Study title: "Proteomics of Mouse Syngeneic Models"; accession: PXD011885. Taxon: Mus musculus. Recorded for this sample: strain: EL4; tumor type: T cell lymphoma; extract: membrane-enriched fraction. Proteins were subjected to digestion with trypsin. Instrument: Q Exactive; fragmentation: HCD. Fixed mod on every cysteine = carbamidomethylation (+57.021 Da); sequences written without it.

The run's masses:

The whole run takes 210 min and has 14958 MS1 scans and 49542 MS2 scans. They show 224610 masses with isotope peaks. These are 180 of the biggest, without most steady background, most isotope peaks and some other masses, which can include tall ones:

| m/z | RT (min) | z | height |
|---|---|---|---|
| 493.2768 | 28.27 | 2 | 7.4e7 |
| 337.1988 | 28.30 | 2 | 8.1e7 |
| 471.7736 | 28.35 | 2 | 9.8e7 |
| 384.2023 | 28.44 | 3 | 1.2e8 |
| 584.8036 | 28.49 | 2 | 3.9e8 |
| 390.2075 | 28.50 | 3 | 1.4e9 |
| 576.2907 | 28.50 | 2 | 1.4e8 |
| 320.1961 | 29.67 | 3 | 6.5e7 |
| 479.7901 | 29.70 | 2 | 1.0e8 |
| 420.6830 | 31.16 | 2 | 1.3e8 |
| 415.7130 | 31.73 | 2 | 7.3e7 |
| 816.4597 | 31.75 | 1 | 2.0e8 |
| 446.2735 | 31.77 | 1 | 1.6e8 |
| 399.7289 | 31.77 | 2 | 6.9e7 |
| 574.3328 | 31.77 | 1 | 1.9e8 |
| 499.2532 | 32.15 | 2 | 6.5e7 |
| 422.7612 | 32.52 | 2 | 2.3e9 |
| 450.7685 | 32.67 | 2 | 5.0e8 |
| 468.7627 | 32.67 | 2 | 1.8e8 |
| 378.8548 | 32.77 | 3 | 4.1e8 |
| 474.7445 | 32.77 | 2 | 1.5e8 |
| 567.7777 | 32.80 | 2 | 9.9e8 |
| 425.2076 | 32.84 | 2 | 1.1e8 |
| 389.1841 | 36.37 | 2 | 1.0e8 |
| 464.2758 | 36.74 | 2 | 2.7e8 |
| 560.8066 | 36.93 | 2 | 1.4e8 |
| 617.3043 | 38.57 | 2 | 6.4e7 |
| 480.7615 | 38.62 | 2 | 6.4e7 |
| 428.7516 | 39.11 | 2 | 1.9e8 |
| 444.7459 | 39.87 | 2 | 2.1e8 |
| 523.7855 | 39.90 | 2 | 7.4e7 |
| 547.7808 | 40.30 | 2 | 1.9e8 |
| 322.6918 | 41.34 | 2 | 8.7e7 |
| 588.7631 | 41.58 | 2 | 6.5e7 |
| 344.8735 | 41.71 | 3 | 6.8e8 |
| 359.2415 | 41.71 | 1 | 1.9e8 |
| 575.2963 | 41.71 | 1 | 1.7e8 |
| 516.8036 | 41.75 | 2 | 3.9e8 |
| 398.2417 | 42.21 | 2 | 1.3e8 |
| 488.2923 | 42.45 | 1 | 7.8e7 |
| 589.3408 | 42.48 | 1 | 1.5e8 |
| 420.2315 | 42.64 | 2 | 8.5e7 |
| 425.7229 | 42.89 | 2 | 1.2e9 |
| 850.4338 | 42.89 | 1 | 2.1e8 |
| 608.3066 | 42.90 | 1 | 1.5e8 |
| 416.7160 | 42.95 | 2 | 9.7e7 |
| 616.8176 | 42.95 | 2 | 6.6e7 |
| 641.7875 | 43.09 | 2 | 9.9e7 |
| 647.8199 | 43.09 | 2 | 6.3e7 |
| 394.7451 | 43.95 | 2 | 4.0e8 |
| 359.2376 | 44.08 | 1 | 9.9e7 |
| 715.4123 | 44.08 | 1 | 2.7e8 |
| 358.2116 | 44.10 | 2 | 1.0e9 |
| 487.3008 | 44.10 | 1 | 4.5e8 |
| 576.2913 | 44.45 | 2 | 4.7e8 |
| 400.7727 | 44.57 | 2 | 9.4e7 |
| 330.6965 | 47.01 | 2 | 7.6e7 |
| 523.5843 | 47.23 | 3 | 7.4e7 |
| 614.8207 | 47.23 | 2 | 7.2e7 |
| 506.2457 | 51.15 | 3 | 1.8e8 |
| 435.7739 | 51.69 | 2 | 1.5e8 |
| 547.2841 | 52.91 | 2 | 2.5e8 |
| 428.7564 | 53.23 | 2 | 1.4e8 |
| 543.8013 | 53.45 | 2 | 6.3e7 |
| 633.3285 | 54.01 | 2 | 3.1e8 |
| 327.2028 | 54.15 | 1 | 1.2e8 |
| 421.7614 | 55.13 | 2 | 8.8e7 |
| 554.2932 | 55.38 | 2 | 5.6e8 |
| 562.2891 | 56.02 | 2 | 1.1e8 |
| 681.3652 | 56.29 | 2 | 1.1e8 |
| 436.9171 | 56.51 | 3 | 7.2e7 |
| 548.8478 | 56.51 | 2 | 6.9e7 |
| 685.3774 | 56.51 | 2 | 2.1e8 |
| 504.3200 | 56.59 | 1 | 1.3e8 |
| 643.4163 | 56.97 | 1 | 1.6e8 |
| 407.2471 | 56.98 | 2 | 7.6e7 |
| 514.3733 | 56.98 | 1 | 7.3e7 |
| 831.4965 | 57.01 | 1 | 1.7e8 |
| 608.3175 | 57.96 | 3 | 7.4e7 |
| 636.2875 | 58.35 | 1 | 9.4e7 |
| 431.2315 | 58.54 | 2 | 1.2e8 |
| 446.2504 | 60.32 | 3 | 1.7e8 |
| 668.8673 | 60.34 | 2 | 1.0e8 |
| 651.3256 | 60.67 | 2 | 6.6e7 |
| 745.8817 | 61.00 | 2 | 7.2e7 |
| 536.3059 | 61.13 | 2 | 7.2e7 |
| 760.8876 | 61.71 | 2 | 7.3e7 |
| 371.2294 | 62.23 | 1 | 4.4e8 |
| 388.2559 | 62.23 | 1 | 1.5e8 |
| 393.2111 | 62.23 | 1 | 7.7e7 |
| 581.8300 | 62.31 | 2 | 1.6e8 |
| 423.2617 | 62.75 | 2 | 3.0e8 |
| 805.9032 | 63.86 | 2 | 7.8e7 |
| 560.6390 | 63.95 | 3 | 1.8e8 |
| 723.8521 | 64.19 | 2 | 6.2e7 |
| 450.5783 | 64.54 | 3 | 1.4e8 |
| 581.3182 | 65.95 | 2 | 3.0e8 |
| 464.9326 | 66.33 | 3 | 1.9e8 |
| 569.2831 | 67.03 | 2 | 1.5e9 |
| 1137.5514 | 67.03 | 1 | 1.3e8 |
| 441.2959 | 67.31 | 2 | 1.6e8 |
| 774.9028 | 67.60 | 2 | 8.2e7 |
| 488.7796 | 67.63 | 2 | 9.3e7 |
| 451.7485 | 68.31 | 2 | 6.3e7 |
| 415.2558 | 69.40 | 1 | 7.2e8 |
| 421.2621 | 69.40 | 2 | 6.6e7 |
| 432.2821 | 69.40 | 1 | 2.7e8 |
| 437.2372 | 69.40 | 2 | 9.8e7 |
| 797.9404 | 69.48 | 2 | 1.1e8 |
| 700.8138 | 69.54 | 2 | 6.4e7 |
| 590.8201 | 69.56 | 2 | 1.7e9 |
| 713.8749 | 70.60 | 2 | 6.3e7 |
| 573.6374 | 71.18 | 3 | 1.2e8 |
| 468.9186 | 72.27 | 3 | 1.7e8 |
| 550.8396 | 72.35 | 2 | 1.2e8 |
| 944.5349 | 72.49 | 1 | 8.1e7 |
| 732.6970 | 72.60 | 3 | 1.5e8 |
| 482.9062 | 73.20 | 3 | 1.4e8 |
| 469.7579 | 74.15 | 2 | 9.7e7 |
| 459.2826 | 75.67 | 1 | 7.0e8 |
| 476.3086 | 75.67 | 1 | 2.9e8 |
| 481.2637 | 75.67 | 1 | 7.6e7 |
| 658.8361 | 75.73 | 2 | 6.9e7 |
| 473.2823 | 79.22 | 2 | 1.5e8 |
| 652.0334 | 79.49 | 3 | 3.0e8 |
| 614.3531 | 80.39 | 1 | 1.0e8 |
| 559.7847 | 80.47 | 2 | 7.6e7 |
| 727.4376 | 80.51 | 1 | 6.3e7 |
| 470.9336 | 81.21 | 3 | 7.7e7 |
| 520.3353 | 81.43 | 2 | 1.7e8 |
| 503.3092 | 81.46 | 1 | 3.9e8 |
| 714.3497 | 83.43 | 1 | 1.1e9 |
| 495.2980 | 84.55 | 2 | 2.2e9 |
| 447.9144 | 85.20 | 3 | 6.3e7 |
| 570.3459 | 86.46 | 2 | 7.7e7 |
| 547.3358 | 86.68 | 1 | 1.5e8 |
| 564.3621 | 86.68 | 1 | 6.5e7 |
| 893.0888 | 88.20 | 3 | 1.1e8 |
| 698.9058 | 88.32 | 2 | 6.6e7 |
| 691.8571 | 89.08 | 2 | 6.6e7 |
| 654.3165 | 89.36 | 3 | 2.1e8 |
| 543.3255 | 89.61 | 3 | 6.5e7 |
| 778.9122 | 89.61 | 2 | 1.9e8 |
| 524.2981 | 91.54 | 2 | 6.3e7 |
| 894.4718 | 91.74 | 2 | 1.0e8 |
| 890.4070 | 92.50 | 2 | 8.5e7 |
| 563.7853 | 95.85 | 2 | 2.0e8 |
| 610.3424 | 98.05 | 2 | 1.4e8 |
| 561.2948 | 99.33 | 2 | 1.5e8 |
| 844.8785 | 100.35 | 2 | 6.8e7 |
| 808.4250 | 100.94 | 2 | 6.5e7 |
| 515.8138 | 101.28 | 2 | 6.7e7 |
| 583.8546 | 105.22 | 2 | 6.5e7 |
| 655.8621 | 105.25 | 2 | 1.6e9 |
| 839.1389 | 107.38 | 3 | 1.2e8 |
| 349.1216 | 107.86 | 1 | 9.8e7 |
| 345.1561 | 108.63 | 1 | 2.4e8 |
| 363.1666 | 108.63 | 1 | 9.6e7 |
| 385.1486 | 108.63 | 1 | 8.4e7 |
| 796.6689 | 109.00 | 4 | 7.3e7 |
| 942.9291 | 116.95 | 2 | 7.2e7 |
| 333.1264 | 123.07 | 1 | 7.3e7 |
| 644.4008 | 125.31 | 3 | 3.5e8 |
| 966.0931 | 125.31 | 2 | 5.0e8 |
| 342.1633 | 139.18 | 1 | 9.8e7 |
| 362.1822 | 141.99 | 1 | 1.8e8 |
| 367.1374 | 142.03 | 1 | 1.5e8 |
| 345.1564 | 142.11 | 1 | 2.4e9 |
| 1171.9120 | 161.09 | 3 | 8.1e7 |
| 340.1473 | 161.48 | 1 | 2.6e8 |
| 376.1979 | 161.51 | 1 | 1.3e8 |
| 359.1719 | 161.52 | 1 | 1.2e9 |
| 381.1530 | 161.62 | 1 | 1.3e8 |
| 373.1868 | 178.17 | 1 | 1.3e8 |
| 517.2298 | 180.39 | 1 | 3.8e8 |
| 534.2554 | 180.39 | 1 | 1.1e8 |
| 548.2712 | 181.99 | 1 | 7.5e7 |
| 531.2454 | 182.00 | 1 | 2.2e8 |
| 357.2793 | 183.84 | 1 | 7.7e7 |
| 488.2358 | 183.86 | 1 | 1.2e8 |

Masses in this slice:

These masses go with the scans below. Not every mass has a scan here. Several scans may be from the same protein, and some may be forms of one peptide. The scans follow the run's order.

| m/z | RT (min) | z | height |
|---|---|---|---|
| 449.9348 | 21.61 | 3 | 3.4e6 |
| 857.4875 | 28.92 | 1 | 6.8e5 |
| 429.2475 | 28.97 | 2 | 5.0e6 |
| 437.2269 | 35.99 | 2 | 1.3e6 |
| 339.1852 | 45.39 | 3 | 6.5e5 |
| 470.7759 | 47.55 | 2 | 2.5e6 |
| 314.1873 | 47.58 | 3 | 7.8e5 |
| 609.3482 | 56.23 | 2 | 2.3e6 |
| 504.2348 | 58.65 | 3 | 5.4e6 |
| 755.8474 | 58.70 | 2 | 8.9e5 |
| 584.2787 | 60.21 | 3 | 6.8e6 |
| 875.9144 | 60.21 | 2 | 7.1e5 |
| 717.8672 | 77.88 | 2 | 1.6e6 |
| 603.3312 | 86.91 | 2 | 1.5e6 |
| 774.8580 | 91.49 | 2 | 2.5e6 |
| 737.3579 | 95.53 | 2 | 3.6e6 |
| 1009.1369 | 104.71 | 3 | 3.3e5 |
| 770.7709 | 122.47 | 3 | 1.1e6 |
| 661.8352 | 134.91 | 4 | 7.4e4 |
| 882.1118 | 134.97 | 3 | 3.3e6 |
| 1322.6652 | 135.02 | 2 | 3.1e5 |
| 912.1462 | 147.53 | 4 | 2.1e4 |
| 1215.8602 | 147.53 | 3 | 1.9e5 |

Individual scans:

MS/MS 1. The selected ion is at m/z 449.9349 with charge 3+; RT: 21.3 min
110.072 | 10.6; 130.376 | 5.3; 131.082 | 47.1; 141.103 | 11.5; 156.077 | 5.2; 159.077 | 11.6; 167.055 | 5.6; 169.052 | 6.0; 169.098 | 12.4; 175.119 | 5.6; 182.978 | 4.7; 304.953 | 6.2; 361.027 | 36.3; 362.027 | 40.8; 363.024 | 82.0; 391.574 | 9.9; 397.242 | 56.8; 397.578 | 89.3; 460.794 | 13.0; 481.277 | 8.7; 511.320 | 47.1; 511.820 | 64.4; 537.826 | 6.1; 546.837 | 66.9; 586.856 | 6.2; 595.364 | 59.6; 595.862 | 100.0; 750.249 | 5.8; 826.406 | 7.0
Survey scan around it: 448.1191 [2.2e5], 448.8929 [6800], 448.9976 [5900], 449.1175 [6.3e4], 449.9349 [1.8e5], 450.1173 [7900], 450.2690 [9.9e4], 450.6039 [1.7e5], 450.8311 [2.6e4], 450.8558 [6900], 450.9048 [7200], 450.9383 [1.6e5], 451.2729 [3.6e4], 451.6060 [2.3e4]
Putative peptide: not identified

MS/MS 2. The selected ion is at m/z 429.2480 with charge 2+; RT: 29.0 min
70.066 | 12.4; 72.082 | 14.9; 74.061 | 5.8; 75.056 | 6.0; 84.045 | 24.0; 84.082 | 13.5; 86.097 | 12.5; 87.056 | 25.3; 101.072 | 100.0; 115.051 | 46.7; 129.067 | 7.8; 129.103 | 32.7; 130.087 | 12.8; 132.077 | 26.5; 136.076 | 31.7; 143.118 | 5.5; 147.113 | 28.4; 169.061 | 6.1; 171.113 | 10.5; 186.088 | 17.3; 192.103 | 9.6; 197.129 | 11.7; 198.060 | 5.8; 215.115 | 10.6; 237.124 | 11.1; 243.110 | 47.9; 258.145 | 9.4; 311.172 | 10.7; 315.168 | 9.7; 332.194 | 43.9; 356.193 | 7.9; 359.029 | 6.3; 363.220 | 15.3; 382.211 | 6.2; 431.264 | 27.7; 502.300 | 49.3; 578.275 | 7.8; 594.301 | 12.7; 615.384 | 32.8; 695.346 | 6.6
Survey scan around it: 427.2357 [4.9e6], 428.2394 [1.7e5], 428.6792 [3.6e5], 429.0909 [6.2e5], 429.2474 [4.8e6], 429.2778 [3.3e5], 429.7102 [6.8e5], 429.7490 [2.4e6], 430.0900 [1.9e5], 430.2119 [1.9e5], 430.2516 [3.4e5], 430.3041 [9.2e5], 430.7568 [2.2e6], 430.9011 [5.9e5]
Putative peptide: GGQLAVGQK (high)
Ion assignments: 72.082: Imm-V | 84.045: Imm-Q-17 | 84.082: Imm-K-17 | 86.097: Imm-L/I | 87.056: a(2) | 101.072: Imm-Q | 115.051: b(2) | 129.103: y(1)-18 | 130.087: y(1)-17 | 143.118: int AV-28 | 147.113: y(1) | 171.113: int AV | 186.088: int GQ | 215.115: a(3) | 243.110: b(3) | 258.145: y(2)-17 | 315.168: y(3)-17 | 332.194: y(3) | 356.193: b(4) | 431.264: y(4) | 502.300: y(5) | 615.384: y(6)

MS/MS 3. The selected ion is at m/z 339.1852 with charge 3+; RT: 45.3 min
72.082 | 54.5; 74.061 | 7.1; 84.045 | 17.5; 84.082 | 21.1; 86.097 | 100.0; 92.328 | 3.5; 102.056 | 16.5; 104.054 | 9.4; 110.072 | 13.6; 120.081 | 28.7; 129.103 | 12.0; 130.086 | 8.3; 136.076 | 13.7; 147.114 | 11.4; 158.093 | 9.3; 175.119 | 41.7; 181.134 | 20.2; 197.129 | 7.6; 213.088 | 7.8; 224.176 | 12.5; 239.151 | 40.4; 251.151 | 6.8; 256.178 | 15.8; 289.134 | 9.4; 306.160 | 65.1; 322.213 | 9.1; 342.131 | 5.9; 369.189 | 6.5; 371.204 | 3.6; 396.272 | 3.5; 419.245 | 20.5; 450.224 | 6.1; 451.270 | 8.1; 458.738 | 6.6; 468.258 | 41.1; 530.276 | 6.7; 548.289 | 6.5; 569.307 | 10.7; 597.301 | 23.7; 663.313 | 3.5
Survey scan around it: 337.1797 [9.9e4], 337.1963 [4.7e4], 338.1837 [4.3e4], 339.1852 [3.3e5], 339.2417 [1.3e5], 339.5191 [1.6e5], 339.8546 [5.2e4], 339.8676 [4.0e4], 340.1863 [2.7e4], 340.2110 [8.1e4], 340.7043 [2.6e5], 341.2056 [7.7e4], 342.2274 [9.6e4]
Putative peptide: VRPDEIMR (high)
Ion assignments: 72.082: Imm-V | 84.045: Imm-E-18 | 86.097: Imm-L/I | 102.056: Imm-E | 104.054: Imm-M | 158.093: y(1)-17 | 175.119: y(1) | 213.088: int PD | 239.151: b(2)-17 | 256.178: b(2) | 289.134: y(2)-17 | 306.160: y(2) | 342.131: int PDE | 369.189: int RPD | 419.245: y(3) | 450.224: y(7)-17(2+) | 458.738: y(7)(2+) | 468.258: b(4) | 530.276: y(4)-18 | 548.289: y(4) | 569.307: a(5) | 597.301: b(5) | 663.313: y(5)

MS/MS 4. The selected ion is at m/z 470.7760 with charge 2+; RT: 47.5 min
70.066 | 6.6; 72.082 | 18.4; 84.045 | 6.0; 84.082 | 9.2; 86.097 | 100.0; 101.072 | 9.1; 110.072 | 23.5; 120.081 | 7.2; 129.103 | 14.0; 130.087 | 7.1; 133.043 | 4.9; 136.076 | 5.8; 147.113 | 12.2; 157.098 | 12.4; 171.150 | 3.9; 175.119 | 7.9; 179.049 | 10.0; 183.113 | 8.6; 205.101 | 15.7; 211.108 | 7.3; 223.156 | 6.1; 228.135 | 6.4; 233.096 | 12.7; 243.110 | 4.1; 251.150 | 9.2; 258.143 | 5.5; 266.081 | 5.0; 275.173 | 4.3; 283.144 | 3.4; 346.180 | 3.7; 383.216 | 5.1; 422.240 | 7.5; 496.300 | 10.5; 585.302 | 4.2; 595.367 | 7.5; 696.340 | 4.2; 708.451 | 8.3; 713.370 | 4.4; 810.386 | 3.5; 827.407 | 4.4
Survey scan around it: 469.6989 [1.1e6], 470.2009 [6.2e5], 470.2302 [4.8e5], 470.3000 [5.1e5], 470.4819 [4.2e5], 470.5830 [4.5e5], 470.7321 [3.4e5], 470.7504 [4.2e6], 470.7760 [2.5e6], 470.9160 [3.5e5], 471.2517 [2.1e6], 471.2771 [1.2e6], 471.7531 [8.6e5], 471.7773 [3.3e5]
Putative peptide: TMLVIAHR (high)
Ion assignments: 72.082: Imm-V | 86.097: Imm-L/I | 110.072: Imm-H | 175.119: y(1) | 205.101: a(2) | 233.096: b(2) | 346.180: b(3) | 383.216: y(3) | 496.300: y(4) | 595.367: y(5) | 708.451: y(6)

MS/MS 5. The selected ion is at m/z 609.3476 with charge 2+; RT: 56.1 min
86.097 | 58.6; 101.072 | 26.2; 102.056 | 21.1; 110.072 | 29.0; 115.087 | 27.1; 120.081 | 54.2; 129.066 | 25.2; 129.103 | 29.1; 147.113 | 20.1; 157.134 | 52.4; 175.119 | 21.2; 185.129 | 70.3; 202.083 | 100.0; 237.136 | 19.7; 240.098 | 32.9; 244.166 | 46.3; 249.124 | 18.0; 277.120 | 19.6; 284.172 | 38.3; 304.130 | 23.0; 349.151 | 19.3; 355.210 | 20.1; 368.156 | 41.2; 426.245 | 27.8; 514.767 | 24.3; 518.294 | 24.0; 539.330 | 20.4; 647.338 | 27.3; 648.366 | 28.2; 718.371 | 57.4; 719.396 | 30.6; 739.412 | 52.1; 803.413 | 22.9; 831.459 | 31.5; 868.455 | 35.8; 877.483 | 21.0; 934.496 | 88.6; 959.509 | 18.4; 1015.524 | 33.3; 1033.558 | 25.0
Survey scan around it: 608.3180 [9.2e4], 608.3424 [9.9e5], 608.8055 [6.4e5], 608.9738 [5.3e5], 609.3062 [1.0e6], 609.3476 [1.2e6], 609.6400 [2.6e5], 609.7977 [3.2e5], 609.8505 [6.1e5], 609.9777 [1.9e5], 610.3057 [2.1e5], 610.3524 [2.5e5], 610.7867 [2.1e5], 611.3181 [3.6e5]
Putative peptide: ALVGGTASTSVVR (high)
Ion assignments: 86.097: Imm-L/I | 157.134: a(2) | 175.119: y(1) | 185.129: b(2) | 648.366: y(6) | 719.396: y(7) | 803.413: y(8)-17 | 877.483: y(9) | 934.496: y(10) | 1033.558: y(11)
Probable second peptide in the scan: SNFEEALAAHK, 2+, precursor 608.80. Ions: 147.113: y(1) | 202.083: b(2) | 284.172: y(2) | 349.151: b(3) | 355.210: y(3) | 426.245: y(4) | 539.330: y(5) | 739.412: y(7) | 868.455: y(8) | 1015.524: y(9)

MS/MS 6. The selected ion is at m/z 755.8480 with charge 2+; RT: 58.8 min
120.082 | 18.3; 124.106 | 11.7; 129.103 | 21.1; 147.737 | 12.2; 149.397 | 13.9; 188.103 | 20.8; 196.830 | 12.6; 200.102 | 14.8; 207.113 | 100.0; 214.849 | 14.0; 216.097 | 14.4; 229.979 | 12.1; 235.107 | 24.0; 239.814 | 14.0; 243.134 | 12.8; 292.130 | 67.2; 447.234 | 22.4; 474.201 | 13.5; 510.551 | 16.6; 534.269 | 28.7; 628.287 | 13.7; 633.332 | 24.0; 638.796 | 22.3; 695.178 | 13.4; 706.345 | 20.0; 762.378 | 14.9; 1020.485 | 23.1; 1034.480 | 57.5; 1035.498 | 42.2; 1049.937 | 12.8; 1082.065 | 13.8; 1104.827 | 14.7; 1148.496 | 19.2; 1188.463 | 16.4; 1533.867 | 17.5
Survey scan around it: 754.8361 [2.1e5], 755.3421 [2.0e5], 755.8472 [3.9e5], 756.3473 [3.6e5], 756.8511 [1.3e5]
Putative peptide: SFGAEEQEVSHYK (high)
Ion assignments: 120.082: Imm-F | 129.103: y(1)-18 | 207.113: a(2) | 235.107: b(2) | 292.130: b(3) | 447.234: y(3) | 474.201: b(5)-18 | 534.269: y(4) | 633.332: y(5) | 638.796: y(11)(2+) | 762.378: y(6)

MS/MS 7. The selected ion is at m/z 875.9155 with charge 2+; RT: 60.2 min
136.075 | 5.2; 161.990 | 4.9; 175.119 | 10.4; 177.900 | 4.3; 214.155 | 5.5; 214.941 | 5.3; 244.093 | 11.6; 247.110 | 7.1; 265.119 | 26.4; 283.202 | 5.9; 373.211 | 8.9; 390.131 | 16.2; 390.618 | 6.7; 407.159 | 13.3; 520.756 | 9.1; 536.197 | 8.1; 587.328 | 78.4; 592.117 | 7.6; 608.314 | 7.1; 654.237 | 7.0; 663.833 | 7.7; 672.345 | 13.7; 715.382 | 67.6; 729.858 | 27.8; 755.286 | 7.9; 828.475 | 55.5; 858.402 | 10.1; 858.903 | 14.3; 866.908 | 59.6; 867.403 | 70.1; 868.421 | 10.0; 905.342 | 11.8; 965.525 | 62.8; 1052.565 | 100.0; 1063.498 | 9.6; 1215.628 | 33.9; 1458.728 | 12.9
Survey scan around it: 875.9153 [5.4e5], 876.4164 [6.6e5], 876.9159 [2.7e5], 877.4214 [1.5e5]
Putative peptide: EYDQYSHLQGNQLR (high)
Ion assignments: 136.075: Imm-Y | 175.119: y(1) | 244.093: int DQ | 265.119: a(2) | 390.131: b(3)-18 | 407.159: int YDQ | 536.197: b(4) | 587.328: y(5) | 608.314: y(10)(2+) | 663.833: y(11)-17(2+) | 672.345: y(11)(2+) | 715.382: y(6) | 729.858: y(12)(2+) | 828.475: y(7) | 866.908: p-18(2+) | 867.403: p-17(2+) | 905.342: b(7)-18 | 965.525: y(8) | 1052.565: y(9) | 1215.628: y(10) | 1458.728: y(12)

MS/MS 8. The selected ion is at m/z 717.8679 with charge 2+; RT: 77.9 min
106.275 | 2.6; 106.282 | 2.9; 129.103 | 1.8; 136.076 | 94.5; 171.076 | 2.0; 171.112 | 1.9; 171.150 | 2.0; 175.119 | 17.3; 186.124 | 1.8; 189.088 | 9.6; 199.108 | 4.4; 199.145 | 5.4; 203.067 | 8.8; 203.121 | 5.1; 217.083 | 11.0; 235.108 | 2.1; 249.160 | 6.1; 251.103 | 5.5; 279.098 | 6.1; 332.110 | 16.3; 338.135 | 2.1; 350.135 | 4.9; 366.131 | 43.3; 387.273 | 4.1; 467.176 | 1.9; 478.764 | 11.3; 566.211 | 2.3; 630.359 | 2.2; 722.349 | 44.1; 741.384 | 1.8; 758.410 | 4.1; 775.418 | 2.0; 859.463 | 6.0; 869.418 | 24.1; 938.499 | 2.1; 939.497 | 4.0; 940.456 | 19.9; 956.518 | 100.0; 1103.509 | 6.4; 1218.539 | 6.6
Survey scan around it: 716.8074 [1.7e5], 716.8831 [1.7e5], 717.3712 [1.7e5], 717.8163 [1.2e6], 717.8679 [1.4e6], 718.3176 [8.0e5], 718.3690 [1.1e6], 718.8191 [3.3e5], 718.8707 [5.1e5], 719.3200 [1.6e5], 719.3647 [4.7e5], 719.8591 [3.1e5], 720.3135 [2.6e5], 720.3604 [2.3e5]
Putative peptide: SDYIPTQQDVLR (high)
Ion assignments: 136.076: Imm-Y | 171.112: int PT-28 | 175.119: y(1) | 199.108: int PT | 203.067: b(2) | 251.103: int DY-28 | 279.098: int DY | 338.135: a(3) | 366.131: b(3) | 387.273: y(3) | 478.764: y(8)(2+) | 630.359: y(5) | 741.384: y(6)-17 | 859.463: y(7) | 939.497: y(8)-17 | 956.518: y(8)

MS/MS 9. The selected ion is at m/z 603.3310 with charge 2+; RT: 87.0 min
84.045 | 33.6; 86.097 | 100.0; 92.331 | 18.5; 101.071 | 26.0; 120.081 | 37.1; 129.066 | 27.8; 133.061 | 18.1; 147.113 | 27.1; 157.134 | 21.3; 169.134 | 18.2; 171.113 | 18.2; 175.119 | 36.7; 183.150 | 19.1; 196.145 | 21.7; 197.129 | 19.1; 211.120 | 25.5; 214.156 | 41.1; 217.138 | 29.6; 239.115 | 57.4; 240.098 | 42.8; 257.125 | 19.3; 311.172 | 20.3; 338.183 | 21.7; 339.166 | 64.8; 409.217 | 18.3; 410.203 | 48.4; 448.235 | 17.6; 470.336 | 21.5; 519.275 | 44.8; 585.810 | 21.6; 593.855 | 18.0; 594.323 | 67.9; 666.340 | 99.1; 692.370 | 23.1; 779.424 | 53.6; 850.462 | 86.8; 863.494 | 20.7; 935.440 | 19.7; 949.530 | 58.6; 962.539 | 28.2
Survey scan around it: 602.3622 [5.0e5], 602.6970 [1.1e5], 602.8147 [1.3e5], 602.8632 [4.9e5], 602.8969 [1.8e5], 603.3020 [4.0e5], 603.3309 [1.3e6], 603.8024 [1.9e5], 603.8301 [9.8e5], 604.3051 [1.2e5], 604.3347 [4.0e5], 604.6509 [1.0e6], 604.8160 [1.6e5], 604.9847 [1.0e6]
Putative peptide: QQVALFAAAMR (high)
Ion assignments: 84.045: Imm-Q-17 | 86.097: Imm-L/I | 101.071: a(1) | 120.081: Imm-F | 171.113: int VA | 175.119: y(1) | 239.115: b(2)-18 | 240.098: b(2)-17 | 257.125: b(2) | 338.183: b(3)-18 | 339.166: b(3)-17 | 409.217: b(4)-18 | 410.203: b(4)-17 | 448.235: y(4) | 519.275: y(5) | 594.323: p-18(2+) | 666.340: y(6) | 779.424: y(7) | 850.462: y(8) | 949.530: y(9)

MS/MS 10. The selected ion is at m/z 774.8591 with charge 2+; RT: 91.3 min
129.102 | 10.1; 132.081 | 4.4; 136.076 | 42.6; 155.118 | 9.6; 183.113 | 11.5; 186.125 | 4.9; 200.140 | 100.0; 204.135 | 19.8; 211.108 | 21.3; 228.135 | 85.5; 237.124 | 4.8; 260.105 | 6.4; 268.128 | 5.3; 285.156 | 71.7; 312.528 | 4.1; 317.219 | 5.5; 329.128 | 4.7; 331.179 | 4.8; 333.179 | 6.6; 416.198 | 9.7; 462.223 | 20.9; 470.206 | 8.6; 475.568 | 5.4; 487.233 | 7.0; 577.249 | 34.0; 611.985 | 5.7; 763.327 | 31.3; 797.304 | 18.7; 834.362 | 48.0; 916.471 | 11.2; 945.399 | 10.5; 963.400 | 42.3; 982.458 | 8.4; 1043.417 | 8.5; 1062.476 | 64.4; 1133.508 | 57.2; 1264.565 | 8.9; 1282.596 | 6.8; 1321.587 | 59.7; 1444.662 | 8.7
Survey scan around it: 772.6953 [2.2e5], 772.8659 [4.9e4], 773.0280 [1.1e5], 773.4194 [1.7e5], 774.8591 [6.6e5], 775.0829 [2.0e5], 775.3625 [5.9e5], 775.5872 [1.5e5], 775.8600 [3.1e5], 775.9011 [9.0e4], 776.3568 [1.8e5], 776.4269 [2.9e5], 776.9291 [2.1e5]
Putative peptide: NLGMAVEAWDEEGK (high)
Ion assignments: 129.102: y(1)-18 | 186.125: y(2)-18 | 200.140: a(2) | 204.135: y(2) | 211.108: b(2)-17 | 228.135: b(2) | 260.105: int GMA | 268.128: b(3)-17 | 285.156: b(3) | 333.179: y(3) | 416.198: b(4) | 462.223: y(4) | 470.206: b(5)-17 | 487.233: b(5) | 577.249: y(5) | 763.327: y(6) | 834.362: y(7) | 945.399: y(8)-18 | 963.400: y(8) | 1062.476: y(9) | 1133.508: y(10) | 1264.565: y(11) | 1321.587: y(12)

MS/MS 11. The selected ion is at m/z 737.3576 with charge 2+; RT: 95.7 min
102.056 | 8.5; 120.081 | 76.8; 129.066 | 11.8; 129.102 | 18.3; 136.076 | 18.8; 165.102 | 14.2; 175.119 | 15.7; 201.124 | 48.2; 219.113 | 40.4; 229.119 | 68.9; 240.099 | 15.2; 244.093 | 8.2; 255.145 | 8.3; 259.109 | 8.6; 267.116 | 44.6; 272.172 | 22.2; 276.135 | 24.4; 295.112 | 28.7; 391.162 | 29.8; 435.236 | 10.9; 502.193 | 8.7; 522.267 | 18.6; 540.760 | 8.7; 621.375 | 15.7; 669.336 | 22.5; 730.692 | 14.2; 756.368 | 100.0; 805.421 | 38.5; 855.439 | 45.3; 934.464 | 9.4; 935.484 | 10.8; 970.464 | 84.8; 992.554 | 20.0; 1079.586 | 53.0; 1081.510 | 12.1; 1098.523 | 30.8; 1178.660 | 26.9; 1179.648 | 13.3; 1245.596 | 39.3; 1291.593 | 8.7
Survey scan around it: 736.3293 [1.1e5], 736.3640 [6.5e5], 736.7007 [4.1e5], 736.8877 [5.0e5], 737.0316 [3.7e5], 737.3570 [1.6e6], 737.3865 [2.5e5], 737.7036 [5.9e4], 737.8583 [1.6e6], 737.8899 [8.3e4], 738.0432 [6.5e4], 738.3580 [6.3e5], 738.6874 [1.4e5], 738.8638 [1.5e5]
Putative peptide: VEFQDVSFSYPR (high)
Ion assignments: 102.056: Imm-E | 120.081: Imm-F | 136.076: Imm-Y | 175.119: y(1) | 201.124: a(2) | 229.119: b(2) | 244.093: int QD | 255.145: y(2)-17 | 272.172: y(2) | 276.135: int FQ | 391.162: int FQD | 435.236: y(3) | 522.267: y(4) | 540.760: y(9)-18(2+) | 669.336: y(5) | 756.368: y(6) | 855.439: y(7) | 970.464: y(8) | 1098.523: y(9) | 1245.596: y(10)

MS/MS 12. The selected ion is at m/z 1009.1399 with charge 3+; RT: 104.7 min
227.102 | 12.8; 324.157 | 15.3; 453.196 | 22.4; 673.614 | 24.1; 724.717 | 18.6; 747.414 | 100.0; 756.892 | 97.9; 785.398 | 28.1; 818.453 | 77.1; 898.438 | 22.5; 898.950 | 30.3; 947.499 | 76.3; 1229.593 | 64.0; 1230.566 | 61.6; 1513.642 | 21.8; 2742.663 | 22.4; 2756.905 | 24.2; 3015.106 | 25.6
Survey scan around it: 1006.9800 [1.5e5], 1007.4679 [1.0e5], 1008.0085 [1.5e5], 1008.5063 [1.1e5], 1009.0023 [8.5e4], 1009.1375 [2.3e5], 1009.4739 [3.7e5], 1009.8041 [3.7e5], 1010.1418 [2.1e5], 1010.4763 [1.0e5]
Putative peptide: QVLEEEDEEEPEGPPEELEAPALYGAR (low)
Ion assignments: 227.102: int EP | 324.157: int PPE | 453.196: int PPEE | 747.414: y(7) | 756.892: y(14)(2+) | 785.398: y(15)(2+) | 818.453: y(8) | 898.438: y(17)(2+) | 947.499: y(9) | 1513.642: b(13)

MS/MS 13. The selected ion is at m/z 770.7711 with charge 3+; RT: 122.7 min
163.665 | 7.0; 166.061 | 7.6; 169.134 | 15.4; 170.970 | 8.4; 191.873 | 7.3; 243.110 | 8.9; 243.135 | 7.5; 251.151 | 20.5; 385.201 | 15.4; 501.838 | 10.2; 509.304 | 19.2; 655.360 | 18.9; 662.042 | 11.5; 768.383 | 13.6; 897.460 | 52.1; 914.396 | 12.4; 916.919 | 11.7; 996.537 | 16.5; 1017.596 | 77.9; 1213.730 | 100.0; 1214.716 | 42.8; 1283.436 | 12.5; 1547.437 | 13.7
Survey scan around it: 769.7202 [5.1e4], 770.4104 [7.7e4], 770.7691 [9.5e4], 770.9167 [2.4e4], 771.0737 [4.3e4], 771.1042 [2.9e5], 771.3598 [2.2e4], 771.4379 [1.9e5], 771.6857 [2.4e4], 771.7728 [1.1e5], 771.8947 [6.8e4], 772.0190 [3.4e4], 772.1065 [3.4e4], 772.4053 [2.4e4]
Putative peptide: IHGFTVNQVTPVPELFLTAVK (fairly high)
Ion assignments: 243.110: int NQ | 243.135: int EL | 251.151: b(2) | 385.201: b(7)(2+) | 509.304: y(9)(2+) | 655.360: b(6) | 897.460: b(8) | 996.537: b(9) | 1017.596: y(9) | 1213.730: y(11)

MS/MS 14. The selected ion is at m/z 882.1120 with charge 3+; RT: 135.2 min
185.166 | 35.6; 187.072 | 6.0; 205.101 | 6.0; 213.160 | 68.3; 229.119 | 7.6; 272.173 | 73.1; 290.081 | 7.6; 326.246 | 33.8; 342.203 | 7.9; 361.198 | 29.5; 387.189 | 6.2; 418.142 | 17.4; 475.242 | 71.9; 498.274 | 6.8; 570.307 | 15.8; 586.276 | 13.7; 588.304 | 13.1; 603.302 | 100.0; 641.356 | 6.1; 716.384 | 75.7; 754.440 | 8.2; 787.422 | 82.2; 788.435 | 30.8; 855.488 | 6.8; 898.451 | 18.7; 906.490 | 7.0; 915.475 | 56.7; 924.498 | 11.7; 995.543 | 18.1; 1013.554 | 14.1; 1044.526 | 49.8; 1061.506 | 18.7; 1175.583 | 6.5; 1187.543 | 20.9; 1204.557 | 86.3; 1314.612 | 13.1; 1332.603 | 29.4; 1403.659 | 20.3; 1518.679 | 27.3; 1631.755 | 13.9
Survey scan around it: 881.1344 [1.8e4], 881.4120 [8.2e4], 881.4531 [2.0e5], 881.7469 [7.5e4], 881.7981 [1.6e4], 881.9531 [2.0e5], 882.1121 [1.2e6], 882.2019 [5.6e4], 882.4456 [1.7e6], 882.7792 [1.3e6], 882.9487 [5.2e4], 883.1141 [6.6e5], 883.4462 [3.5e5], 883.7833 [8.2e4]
Putative peptide: VLILDEATSALDAQCEQALQNWR (high)
Ion assignments: 185.166: a(2) | 187.072: int DA | 213.160: b(2) | 229.119: int LD | 290.081: int CE | 326.246: b(3) | 342.203: int ILD | 361.198: y(2) | 387.189: int SALD | 418.142: int QCE | 475.242: y(3) | 586.276: y(4)-17 | 603.302: y(4) | 716.384: y(5) | 754.440: b(7) | 787.422: y(6) | 855.488: b(8) | 898.451: y(7)-17 | 915.475: y(7) | 924.498: b(9)-18 | 995.543: b(10)-18 | 1013.554: b(10) | 1044.526: y(8) | 1187.543: y(9)-17 | 1204.557: y(9) | 1314.612: y(10)-18 | 1332.603: y(10) | 1403.659: y(11) | 1518.679: y(12) | 1631.755: y(13)

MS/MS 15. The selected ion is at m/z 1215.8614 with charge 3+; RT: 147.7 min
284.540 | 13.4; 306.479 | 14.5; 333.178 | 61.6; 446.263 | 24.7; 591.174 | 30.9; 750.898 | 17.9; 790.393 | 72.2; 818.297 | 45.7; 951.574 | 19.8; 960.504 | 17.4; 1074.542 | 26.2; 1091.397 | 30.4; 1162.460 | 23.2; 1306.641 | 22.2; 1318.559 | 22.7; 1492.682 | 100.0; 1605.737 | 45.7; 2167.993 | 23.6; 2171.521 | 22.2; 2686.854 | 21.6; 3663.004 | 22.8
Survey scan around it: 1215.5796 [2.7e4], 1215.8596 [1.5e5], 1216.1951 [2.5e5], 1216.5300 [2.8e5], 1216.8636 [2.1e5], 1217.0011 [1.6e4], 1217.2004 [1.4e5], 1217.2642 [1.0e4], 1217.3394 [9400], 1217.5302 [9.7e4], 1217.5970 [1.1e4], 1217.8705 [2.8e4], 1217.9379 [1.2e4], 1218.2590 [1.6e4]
Putative peptide: DCEDAQVMAAAQAACADDFIGEMTNGINTEIGEK (fairly high)
Ion assignments: 333.178: y(3) | 446.263: y(4) | 591.174: b(5) | 790.393: y(7) | 818.297: b(7) | 960.504: y(9) | 1074.542: y(10) | 1091.397: b(10) | 1162.460: b(11) | 1306.641: y(12) | 1492.682: y(14)

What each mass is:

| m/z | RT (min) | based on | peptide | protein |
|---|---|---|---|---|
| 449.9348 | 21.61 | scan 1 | not assigned | - |
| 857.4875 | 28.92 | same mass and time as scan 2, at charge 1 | GGQLAVGQK | Tap2 |
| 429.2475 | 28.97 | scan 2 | GGQLAVGQK | Tap2 |
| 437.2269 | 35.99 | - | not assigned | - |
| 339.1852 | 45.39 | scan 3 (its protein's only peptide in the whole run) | VRPDEIMR | Ubtf (rests on one peptide) |
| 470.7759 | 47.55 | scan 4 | TMLVIAHR | Tap2 |
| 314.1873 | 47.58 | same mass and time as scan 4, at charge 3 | TMLVIAHR | Tap2 |
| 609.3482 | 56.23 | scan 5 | ALVGGTASTSVVR | Tap2 |
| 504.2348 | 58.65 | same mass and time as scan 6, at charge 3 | SFGAEEQEVSHYK | Tap2 |
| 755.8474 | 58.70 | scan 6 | SFGAEEQEVSHYK | Tap2 |
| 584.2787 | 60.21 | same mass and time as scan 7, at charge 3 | EYDQYSHLQGNQLR | Cd3g |
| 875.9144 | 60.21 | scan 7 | EYDQYSHLQGNQLR | Cd3g |
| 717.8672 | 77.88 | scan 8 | SDYIPTQQDVLR | Gnai2 |
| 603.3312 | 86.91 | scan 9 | QQVALFAAAMR | Aacs |
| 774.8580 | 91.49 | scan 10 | NLGMAVEAWDEEGK | Aacs |
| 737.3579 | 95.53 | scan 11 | VEFQDVSFSYPR | Tap2 |
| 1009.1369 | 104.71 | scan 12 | QVLEEEDEEEPEGPPEELEAPALYGAR (uncertain) | Uqcc4, if the peptide is right |
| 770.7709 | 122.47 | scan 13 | IHGFTVNQVTPVPELFLTAVK | Pitrm1 |
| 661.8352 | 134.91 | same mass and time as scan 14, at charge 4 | VLILDEATSALDAQCEQALQNWR | Tap2 |
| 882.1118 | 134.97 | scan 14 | VLILDEATSALDAQCEQALQNWR | Tap2 |
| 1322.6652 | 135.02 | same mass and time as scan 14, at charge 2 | VLILDEATSALDAQCEQALQNWR | Tap2 |
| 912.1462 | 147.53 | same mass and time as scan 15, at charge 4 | DCEDAQVMAAAQAACADDFIGEMTNGINTEIGEK | Tap2 |
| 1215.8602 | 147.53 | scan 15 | DCEDAQVMAAAQAACADDFIGEMTNGINTEIGEK | Tap2 |

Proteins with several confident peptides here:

- Scans 2, 4, 5, 6, 11, 14 and 15: 7 peptides of Antigen peptide transporter 2 (Tap2, P36371). These scans cover residues 81-93, 343-355, 467-478, 569-611, 626-648 and 654-661 of its 702 residues.
- Scans 9 and 10: 2 peptides of Acetoacetyl-CoA synthetase (Aacs, Q9D2R0). These scans cover residues 136-146 and 463-476 of its 672 residues.